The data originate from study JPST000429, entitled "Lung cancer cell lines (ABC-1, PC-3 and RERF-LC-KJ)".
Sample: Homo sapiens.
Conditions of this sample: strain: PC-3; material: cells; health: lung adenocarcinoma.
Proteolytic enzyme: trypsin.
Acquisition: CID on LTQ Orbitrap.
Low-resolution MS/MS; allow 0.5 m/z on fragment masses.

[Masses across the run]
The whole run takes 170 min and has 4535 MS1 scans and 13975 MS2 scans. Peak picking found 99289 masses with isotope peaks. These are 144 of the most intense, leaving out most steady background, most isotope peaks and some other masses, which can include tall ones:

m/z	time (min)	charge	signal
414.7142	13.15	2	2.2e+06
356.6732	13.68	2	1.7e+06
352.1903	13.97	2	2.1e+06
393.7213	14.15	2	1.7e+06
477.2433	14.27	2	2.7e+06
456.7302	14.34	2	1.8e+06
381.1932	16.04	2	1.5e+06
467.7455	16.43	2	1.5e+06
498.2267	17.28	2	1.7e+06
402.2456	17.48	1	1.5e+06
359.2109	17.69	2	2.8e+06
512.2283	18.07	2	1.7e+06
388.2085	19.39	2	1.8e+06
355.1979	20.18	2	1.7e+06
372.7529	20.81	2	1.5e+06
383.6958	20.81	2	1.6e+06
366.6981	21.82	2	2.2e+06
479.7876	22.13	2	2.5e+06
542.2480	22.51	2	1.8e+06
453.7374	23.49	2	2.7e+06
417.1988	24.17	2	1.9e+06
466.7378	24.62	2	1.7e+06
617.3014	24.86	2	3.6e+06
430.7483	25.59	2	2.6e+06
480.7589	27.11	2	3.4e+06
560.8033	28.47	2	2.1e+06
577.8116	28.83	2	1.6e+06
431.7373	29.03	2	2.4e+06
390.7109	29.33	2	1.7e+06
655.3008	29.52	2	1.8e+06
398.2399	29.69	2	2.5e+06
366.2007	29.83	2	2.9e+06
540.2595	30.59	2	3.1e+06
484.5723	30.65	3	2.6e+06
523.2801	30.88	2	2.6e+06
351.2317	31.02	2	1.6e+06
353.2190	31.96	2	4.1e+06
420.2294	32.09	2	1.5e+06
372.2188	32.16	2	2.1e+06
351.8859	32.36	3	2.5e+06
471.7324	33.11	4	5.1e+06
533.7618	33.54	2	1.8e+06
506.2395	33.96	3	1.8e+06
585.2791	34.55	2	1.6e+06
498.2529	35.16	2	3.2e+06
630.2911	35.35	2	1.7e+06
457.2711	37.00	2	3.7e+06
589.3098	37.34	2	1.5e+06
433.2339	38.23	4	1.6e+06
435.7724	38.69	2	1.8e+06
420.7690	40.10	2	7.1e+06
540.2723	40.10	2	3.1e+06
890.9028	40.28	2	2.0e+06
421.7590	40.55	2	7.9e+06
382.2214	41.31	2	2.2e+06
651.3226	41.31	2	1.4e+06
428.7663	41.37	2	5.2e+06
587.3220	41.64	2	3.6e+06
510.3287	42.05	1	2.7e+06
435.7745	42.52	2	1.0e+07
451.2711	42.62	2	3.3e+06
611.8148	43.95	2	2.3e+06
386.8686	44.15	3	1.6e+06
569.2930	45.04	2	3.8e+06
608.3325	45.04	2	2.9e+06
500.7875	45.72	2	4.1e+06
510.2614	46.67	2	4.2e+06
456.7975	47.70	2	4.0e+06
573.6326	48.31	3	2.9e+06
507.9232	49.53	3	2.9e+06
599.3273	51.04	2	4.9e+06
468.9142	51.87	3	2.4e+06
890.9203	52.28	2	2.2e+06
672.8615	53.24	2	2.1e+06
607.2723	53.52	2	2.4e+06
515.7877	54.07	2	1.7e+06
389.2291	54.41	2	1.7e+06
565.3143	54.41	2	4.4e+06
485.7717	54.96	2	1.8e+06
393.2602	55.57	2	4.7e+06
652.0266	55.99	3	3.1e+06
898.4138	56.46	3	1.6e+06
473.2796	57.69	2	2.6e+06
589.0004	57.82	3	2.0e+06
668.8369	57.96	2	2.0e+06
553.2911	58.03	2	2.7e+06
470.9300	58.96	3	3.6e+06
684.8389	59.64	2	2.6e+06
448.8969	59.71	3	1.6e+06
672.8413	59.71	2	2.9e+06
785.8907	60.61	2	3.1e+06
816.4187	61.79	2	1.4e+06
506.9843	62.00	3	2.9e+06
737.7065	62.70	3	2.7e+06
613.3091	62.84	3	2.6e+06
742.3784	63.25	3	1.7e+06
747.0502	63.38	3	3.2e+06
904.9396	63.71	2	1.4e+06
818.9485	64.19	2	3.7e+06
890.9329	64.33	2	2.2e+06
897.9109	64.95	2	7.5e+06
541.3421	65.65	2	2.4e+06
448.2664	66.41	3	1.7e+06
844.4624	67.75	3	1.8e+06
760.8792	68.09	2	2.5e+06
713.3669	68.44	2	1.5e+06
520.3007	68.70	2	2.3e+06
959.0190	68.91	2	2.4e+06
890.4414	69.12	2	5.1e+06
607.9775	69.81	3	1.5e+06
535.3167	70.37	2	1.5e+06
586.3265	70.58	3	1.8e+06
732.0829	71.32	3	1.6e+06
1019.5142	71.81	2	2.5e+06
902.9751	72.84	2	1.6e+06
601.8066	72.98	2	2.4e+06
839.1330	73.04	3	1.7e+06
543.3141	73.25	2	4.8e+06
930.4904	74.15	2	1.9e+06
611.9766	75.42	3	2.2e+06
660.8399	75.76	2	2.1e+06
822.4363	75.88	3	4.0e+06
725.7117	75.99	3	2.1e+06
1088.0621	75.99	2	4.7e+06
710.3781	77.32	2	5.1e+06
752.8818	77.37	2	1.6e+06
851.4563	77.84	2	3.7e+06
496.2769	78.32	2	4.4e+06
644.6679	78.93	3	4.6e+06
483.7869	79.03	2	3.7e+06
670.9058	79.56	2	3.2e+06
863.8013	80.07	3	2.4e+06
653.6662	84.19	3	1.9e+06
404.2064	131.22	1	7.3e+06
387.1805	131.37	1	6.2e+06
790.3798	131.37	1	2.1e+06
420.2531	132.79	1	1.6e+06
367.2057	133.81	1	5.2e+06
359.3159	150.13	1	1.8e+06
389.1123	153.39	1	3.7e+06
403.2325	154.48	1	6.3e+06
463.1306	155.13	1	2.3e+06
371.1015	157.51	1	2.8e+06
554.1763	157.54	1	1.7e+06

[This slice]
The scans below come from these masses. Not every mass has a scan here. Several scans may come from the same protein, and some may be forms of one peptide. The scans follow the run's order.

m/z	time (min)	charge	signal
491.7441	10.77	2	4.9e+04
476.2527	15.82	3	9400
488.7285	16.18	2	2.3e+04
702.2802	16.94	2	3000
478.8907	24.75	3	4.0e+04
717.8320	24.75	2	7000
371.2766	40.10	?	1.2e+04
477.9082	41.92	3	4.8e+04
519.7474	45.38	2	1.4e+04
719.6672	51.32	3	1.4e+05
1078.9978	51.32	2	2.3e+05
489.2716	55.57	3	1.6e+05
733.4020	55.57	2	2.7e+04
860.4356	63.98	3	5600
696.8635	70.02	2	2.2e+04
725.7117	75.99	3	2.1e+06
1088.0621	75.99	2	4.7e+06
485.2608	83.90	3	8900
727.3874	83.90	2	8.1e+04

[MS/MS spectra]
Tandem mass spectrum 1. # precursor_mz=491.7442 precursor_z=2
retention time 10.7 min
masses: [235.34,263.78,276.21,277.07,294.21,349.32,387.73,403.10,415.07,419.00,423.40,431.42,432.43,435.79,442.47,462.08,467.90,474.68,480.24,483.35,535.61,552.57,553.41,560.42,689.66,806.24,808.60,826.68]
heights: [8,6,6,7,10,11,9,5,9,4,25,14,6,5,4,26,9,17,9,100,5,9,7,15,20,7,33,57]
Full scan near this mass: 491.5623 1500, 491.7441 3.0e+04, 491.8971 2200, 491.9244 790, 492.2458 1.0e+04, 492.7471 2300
First choice: RHEEQQR
Assignment confidence: 99%
From: Serine/threonine-protein kinase 3 (STK3, Q13188)
Peak identities: b2-H2O = 276.21; b2 = 294.21; b3 = 423.40; y3 = 431.42; b4-NH3 = 535.61; b4 = 552.57; y4 = 560.42; y5 = 689.66; b6 = 808.60; y6 = 826.68

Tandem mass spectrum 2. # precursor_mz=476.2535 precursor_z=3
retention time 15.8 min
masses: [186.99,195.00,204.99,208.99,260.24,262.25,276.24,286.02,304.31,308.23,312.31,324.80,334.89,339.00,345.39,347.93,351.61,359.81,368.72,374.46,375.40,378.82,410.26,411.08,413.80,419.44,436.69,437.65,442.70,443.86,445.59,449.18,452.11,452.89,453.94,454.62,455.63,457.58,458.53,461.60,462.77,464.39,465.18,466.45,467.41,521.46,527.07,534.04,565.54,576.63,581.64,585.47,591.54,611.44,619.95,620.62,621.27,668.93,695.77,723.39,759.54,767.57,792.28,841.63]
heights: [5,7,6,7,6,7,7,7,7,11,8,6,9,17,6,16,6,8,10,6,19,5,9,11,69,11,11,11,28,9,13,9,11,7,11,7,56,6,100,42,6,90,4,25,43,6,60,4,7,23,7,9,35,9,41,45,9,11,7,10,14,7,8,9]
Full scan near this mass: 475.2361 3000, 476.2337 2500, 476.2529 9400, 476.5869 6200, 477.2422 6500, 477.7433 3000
First choice: TSSVHRPPAM(+15.99)TVK
Assignment confidence: 99%
From: DNA polymerase delta subunit 3 (POLD3, Q15054)
Peak identities: b3 = 276.24; b6++ = 334.89; y11+++ = 413.80; y12+++ = 442.70; y8++ = 458.53; b9++ = 467.41; y9++ = 527.07; y10++ = 576.63; b11++ = 591.54; y11++ = 619.95; y7 = 759.54

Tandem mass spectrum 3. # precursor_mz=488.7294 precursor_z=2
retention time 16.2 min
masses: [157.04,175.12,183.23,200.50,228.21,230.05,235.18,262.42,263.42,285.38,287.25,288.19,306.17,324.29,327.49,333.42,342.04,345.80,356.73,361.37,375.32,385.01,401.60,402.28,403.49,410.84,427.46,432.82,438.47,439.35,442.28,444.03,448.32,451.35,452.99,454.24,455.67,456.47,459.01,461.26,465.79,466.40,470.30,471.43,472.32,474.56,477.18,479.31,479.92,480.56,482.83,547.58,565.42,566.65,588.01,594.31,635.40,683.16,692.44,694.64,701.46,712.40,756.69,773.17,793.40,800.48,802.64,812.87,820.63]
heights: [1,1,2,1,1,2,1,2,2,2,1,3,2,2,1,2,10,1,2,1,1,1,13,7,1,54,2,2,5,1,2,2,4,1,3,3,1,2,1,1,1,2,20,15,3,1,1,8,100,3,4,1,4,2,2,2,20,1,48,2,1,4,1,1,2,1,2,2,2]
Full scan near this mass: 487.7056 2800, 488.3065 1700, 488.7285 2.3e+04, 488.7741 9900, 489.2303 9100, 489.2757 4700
First choice: GVQGPSM(+15.99)ER
Assignment confidence: 95%
From: a variant or close relative of Kunitz-type protease inhibitor 1 (SPINT1, O43278)
Peak identities: b3 = 285.38; b4-H2O = 324.29; b4 = 342.04; y7++ = 410.84; prec-H2O++ = 479.92; y5 = 635.40; y6 = 692.44; y7 = 820.63

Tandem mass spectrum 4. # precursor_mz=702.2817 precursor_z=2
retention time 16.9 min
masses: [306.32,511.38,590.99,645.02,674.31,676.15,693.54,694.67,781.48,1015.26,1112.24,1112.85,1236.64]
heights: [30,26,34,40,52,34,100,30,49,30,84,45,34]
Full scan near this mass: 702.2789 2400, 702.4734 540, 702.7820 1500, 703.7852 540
First choice: GSM(+15.99)PAYSGNNM(+15.99)DK
Assignment confidence: 90%
From: Plasma membrane ascorbate-dependent reductase CYBRD1 (CYBRD1, Q53TN4)
Peak identities: prec-H2O++ = 693.54; y7 = 781.48; y9 = 1015.26; y10 = 1112.85

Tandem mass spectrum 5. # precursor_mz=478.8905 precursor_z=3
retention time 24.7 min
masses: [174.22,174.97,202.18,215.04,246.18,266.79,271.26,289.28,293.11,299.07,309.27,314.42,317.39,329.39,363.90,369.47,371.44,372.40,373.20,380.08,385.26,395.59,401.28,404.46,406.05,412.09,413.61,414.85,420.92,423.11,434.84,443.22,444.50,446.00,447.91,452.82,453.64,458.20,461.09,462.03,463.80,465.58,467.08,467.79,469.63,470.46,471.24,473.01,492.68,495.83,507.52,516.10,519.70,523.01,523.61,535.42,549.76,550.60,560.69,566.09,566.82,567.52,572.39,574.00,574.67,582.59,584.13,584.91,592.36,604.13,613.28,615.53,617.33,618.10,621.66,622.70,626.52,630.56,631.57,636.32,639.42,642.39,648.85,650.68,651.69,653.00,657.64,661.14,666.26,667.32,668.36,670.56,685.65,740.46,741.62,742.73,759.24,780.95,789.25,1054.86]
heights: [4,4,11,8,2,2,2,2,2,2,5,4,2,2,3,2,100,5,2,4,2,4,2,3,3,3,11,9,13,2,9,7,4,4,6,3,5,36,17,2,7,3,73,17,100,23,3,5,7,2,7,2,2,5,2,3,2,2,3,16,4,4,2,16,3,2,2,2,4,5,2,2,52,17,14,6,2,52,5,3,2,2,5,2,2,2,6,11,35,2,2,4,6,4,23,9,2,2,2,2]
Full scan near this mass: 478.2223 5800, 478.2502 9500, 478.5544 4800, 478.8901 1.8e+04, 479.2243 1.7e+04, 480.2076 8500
First choice: LSNNAQNWGM(+15.99)QR
Assignment confidence: 90%
From: Bifunctional 3'-phosphoadenosine 5'-phosphosulfate synthase 1 (PAPSS1, O43252)
Peak identities: b4++ = 215.04; b7++ = 371.44; b11-H2O++ = 621.66; b11++ = 630.56; y11++ = 661.14

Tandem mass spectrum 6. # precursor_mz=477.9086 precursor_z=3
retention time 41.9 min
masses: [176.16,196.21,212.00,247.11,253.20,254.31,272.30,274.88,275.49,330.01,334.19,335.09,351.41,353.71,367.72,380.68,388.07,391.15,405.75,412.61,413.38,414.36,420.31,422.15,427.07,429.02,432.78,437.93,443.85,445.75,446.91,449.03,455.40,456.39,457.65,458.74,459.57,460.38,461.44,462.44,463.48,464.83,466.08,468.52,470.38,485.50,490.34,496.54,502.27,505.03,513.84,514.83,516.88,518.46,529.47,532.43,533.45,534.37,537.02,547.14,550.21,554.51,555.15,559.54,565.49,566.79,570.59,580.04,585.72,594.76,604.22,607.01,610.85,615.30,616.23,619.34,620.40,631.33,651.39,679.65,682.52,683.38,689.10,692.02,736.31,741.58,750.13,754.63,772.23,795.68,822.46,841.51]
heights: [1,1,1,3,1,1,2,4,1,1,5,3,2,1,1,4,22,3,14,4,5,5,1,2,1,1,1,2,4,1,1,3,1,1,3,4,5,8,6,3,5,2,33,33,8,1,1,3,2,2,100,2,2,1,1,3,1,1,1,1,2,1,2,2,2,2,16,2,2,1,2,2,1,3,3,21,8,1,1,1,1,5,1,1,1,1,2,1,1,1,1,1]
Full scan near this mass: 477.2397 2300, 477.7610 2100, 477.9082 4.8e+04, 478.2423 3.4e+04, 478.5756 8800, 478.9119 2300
First choice: unassigned

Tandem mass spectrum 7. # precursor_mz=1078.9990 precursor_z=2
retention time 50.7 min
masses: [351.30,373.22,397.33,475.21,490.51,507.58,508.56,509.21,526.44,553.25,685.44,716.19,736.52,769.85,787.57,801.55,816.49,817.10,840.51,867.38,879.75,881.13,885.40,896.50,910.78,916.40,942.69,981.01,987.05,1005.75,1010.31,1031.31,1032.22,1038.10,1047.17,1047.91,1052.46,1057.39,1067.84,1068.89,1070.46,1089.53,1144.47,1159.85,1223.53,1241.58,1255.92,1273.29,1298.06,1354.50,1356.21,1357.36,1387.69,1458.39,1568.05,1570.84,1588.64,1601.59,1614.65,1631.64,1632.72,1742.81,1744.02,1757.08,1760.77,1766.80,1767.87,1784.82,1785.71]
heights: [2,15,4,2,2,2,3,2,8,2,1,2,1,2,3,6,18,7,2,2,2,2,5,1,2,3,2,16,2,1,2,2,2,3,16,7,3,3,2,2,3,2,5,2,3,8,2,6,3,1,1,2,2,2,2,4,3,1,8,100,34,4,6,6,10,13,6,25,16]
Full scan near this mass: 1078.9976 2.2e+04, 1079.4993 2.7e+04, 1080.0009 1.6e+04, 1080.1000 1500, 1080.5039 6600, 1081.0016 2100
First choice: PVTVEPM(+15.99)DQLDDEEGLPEK
Assignment confidence: 90%
From: Non-POU domain-containing octamer-binding protein (NONO, Q15233)
Peak identities: y3 = 373.22; b4 = 397.33; y7 = 801.55; y14++ = 816.49; b8-H2O = 867.38; y15++ = 881.13; b8 = 885.40; y8 = 916.40; y17++ = 981.01; y9 = 1031.31; y10 = 1144.47; b11-H2O = 1223.53; b11 = 1241.58; y14 = 1631.64; y14 iso1 = 1632.72; y15-H2O = 1742.81; y15 = 1760.77; b16-H2O = 1766.80; b16 = 1784.82; b16 iso1 = 1785.71

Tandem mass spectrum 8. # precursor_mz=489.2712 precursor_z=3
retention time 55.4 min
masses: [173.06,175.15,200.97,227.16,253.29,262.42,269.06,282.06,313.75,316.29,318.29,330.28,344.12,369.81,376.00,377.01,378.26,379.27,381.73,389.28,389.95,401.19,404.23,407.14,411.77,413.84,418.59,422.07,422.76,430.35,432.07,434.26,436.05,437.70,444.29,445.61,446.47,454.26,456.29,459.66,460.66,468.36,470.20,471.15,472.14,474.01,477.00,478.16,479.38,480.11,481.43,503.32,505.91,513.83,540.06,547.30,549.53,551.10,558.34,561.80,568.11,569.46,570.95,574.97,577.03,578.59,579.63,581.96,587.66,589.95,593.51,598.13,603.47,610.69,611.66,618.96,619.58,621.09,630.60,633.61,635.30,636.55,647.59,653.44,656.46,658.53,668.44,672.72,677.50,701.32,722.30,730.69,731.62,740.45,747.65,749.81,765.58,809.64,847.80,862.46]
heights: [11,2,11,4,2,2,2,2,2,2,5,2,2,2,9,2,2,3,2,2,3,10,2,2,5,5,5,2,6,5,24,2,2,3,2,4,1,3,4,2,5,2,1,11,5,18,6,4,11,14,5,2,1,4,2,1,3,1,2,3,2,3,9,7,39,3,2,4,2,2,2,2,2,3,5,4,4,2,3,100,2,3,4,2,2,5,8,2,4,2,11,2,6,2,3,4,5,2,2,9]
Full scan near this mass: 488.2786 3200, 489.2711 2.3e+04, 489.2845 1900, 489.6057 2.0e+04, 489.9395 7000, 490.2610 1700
First choice: EALSFSKAKELSR
Assignment confidence: 98%
From: BAH and coiled-coil domain-containing protein 1 (BAHCC1, Q9P281)
Peak identities: a2 = 173.06; b2 = 200.97; b4 = 401.19; y10++ = 577.03; y11++ = 633.61

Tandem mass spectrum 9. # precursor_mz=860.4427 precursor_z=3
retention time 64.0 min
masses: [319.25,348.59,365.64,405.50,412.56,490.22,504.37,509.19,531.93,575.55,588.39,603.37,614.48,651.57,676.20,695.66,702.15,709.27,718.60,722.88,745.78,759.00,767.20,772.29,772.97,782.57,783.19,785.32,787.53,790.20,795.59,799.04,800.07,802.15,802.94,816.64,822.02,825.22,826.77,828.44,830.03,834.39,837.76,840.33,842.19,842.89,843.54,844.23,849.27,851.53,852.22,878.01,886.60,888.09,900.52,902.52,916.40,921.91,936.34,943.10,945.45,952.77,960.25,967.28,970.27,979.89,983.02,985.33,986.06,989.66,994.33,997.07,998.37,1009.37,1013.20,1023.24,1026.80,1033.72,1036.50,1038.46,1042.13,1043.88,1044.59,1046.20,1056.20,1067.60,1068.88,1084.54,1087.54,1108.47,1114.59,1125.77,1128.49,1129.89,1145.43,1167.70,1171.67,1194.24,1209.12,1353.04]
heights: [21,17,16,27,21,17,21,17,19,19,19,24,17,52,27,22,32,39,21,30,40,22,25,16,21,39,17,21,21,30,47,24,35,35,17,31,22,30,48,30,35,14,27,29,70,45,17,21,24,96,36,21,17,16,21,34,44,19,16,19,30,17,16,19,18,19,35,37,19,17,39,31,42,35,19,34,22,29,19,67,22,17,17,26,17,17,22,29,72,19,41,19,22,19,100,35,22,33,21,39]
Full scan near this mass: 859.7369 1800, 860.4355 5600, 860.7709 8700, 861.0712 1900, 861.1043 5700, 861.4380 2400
First choice: FKMPSFGVSAPGRSIEASLDVSAPK selected as M+1
Assignment confidence: 50%
Could also be: VYAPASTLVDQPYANEGTVVVTER (10%)
The fragments do not clearly separate these candidates.
From: Protein AHNAK2 (AHNAK2, Q8IVF2), if the peptide is right
Peak identities under the best match: b4 = 504.37; b11++ = 575.55; y8 = 816.64; y17++ = 842.89; y20++ = 994.33; y21++ = 1038.46

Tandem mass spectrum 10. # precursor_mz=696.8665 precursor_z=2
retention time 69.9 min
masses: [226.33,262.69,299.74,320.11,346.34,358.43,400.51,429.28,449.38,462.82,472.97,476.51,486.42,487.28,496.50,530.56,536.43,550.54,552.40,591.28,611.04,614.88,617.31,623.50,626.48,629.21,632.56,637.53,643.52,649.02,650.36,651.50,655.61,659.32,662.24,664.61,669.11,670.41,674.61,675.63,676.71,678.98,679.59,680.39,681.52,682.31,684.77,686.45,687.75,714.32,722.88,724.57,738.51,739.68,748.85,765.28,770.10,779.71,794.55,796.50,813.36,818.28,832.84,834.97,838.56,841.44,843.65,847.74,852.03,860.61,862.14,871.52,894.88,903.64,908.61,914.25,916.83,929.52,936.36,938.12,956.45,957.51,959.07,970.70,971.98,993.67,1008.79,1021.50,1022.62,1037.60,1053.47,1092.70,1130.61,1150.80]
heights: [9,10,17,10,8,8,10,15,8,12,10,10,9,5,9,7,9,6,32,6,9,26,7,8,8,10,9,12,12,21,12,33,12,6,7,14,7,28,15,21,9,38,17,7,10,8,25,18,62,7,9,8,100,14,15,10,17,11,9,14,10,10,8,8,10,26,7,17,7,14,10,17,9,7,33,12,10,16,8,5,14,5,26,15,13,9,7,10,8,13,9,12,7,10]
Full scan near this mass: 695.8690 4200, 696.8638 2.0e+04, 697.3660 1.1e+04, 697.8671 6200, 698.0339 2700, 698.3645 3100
First choice: IELEGISVMVM(+15.99)R
Assignment confidence: 60%
Could also be: IELEGISVM(+15.99)VMR (35%)
The site of the modification is ambiguous.
From: Gigaxonin (GAN, Q9H2C0)
Peak identities under the best match: y4 = 552.40; b6-H2O = 637.53; y5 = 651.50; prec-H2O++ = 687.75; b7-H2O = 724.57; y6 = 738.51; y6 iso1 = 739.68; y8 = 908.61; y9 = 1037.60; y10 = 1150.80

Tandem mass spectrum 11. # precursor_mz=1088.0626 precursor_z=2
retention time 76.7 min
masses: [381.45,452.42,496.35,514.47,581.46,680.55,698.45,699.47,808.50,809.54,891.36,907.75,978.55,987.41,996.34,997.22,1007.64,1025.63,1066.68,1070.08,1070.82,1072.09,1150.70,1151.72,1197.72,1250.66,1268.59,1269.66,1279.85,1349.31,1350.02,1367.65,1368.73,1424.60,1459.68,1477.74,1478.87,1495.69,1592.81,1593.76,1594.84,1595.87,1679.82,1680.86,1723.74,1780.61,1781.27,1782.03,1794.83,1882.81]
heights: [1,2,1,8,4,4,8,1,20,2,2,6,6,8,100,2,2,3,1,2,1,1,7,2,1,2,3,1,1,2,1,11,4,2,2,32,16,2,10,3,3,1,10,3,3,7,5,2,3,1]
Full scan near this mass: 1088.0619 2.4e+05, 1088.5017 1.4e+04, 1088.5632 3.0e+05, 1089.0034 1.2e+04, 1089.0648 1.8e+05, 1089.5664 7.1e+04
First choice: LAPITSDPTEATAVGAVEASFK
Assignment confidence: 99%
From: Pyruvate kinase PKM (PKM, P14618)
Peak identities: y4 = 452.42; b5 = 496.35; y5 = 581.46; b7 = 698.45; b7 iso1 = 699.47; y8 = 808.50; y8 iso1 = 809.54; y9 = 907.75; y10 = 978.55; y20++ = 996.34; b10 = 1025.63; y12 = 1150.70; y12 iso1 = 1151.72; b12 = 1197.72; b13-H2O = 1250.66; b13 = 1268.59; b13 iso1 = 1269.66; b14 = 1367.65; b14 iso1 = 1368.73; y15 = 1477.74; y15 iso1 = 1478.87; b16 = 1495.69; y16 = 1592.81; y16 iso1 = 1593.76; b17 = 1594.84; b17 iso1 = 1595.87; y17 = 1679.82; y17 iso1 = 1680.86; b18 = 1723.74; b19 = 1794.83

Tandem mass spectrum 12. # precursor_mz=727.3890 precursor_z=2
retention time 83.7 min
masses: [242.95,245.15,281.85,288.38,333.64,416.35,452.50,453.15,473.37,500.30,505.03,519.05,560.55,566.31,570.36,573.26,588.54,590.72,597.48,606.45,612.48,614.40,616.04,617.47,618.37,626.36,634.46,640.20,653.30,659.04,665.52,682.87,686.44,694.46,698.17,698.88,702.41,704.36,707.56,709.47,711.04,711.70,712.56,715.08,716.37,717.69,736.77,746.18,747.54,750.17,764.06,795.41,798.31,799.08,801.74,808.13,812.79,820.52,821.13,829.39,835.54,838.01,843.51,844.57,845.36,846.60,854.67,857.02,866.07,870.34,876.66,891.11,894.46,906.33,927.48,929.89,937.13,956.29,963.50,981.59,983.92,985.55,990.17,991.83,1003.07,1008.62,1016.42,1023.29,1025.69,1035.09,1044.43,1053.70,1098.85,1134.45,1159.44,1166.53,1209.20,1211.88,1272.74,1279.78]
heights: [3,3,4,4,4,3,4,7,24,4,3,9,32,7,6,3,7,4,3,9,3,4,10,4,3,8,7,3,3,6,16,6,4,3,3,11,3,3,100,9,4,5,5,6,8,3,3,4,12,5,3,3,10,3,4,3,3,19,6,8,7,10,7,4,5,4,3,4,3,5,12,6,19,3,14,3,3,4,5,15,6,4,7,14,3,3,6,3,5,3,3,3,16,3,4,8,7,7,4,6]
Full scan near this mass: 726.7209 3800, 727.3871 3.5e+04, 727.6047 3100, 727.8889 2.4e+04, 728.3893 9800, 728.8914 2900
First choice: EILDYIFSGQIR
Assignment confidence: 99%
From: Gigaxonin (GAN, Q9H2C0)
Peak identities: y2 = 288.38; y3 = 416.35; y4 = 473.37; y5 = 560.55; a5 or y10++ = 606.45; b5 = 634.46; y6 = 707.56; b6 = 747.54; y7 = 820.52; b7-H2O = 876.66; b7 = 894.46; b8-H2O = 963.50; b8 = 981.59; y9 = 1098.85; b10 = 1166.53; y10 = 1211.88; b11 = 1279.78

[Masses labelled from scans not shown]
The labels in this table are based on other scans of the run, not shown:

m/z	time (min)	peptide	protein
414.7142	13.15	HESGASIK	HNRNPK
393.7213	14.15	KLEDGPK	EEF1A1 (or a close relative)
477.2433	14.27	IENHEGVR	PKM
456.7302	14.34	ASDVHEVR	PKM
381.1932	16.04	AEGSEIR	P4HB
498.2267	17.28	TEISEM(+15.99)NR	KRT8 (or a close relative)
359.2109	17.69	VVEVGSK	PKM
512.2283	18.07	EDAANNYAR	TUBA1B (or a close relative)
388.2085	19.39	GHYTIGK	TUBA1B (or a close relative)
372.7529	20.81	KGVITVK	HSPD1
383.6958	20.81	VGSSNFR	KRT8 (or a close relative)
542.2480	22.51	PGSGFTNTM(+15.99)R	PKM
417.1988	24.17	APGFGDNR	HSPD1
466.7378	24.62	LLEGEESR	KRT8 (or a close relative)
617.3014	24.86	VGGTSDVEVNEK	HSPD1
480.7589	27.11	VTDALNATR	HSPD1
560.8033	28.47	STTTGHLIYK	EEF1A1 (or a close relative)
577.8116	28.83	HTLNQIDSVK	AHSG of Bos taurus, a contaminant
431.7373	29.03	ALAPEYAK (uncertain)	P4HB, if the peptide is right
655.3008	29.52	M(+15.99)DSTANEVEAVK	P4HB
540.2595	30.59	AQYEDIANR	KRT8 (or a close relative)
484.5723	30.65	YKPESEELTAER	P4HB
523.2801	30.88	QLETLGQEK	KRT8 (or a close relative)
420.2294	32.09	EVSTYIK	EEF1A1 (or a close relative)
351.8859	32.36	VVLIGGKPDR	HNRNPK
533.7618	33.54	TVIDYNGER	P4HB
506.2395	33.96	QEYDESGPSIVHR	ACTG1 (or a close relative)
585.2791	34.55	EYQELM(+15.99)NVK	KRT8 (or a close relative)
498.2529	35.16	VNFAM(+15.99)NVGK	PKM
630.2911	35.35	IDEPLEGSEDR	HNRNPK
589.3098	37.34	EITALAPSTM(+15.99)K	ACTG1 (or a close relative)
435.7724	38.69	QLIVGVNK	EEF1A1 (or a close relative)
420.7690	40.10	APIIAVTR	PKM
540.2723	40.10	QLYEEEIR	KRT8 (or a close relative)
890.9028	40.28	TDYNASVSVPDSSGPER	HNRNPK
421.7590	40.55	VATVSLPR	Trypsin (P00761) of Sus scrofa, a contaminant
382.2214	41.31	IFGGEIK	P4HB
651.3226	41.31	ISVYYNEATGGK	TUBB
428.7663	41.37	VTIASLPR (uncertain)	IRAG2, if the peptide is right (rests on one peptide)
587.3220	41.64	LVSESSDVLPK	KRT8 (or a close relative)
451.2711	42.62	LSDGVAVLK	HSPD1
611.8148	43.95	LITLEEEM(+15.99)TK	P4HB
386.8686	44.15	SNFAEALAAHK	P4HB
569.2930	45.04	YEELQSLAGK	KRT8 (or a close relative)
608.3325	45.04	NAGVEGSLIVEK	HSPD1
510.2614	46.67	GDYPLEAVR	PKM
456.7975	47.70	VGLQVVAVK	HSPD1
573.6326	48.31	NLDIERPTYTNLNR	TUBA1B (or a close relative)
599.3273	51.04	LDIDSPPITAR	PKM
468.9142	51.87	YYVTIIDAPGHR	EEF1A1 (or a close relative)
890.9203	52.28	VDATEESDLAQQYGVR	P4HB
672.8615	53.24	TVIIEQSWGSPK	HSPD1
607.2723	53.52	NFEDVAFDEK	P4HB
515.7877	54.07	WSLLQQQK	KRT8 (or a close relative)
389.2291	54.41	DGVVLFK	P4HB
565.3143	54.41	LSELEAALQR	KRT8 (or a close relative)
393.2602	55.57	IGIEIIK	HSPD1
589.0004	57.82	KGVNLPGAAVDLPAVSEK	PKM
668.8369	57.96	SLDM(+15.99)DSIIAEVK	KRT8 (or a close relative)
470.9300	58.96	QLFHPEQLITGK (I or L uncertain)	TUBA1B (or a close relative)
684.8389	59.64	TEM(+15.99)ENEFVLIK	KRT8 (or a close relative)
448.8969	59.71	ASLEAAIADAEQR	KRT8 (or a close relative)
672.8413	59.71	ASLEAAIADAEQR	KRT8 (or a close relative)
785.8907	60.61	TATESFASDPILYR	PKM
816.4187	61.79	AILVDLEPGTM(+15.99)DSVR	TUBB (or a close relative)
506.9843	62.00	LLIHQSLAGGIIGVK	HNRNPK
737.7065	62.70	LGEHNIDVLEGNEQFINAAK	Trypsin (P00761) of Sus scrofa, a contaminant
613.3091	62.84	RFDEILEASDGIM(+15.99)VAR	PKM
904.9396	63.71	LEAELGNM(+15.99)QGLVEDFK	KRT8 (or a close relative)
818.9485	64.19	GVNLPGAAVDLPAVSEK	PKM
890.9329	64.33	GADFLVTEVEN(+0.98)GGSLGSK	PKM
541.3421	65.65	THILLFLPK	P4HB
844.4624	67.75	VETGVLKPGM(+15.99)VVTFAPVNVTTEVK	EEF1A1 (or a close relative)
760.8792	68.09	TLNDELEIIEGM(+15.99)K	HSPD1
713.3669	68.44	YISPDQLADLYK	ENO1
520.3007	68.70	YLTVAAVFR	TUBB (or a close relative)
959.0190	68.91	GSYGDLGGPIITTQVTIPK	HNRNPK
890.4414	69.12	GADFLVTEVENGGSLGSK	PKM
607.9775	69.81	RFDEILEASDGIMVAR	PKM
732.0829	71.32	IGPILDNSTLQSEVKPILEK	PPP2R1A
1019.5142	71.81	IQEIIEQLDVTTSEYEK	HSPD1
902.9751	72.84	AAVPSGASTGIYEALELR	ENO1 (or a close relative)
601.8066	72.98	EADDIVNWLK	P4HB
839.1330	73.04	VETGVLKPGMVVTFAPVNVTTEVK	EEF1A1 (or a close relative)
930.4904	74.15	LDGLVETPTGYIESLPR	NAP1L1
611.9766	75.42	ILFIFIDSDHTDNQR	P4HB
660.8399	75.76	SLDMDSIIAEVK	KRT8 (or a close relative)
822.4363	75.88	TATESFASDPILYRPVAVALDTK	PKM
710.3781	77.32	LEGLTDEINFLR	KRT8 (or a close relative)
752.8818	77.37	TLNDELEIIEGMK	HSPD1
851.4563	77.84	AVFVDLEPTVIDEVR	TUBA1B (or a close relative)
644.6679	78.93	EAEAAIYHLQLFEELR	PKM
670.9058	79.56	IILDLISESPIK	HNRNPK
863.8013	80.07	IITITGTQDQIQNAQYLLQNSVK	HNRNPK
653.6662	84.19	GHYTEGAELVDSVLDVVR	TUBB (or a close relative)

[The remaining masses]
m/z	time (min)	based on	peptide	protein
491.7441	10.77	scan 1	RHEEQQR	STK3
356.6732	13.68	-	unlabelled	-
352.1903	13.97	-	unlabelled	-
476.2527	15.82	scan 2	TSSVHRPPAM(+15.99)TVK	POLD3
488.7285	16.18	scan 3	GVQGPSM(+15.99)ER	a variant or close relative of SPINT1
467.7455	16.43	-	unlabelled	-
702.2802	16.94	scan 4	GSM(+15.99)PAYSGNNM(+15.99)DK	CYBRD1
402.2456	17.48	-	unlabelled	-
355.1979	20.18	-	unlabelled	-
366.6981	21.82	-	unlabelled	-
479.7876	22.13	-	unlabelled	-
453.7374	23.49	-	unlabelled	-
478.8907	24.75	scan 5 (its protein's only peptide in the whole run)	LSNNAQNWGM(+15.99)QR	PAPSS1 (rests on one peptide)
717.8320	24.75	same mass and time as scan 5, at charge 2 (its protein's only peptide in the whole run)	LSNNAQNWGM(+15.99)QR	PAPSS1 (rests on one peptide)
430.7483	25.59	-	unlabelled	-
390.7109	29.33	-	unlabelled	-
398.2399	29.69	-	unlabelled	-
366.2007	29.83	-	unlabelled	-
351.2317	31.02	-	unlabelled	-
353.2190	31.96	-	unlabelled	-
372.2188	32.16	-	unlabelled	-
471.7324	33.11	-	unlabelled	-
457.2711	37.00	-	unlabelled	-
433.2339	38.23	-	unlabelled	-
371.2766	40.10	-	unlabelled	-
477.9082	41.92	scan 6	unlabelled	-
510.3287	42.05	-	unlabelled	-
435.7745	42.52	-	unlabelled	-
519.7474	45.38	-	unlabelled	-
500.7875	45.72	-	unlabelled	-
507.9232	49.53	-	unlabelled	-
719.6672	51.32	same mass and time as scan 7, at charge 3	PVTVEPM(+15.99)DQLDDEEGLPEK	NONO
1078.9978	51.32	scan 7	PVTVEPM(+15.99)DQLDDEEGLPEK	NONO
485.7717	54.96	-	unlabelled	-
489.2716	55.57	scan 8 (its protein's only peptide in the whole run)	EALSFSKAKELSR	BAHCC1 (rests on one peptide)
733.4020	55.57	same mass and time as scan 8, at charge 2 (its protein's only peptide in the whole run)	EALSFSKAKELSR	BAHCC1 (rests on one peptide)
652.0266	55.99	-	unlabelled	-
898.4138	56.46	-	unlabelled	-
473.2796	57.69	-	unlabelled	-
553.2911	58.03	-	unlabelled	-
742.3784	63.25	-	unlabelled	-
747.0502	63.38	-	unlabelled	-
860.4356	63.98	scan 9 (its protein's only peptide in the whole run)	FKMPSFGVSAPGRSIEASLDVSAPK selected as M+1 (only a guess)	AHNAK2, if the peptide is right (rests on one peptide)
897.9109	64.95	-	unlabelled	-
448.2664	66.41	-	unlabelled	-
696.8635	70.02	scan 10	IELEGISVMVM(+15.99)R (site uncertain)	GAN
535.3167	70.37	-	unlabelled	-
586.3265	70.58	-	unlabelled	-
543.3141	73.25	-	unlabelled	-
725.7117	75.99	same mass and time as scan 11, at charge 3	LAPITSDPTEATAVGAVEASFK	PKM
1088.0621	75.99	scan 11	LAPITSDPTEATAVGAVEASFK	PKM
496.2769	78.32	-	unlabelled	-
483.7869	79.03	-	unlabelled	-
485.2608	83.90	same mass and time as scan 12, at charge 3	EILDYIFSGQIR	GAN
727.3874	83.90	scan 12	EILDYIFSGQIR	GAN
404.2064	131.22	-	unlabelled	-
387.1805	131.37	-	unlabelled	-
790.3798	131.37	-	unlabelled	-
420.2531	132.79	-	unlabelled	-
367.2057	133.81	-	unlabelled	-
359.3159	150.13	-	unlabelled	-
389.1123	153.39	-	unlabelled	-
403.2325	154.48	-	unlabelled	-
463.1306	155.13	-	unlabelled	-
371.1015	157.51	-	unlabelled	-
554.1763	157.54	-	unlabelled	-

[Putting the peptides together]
- Scans 10 and 12: 2 peptides of Gigaxonin (GAN, Q9H2C0). These scans cover residues 73-96 of its 597 residues.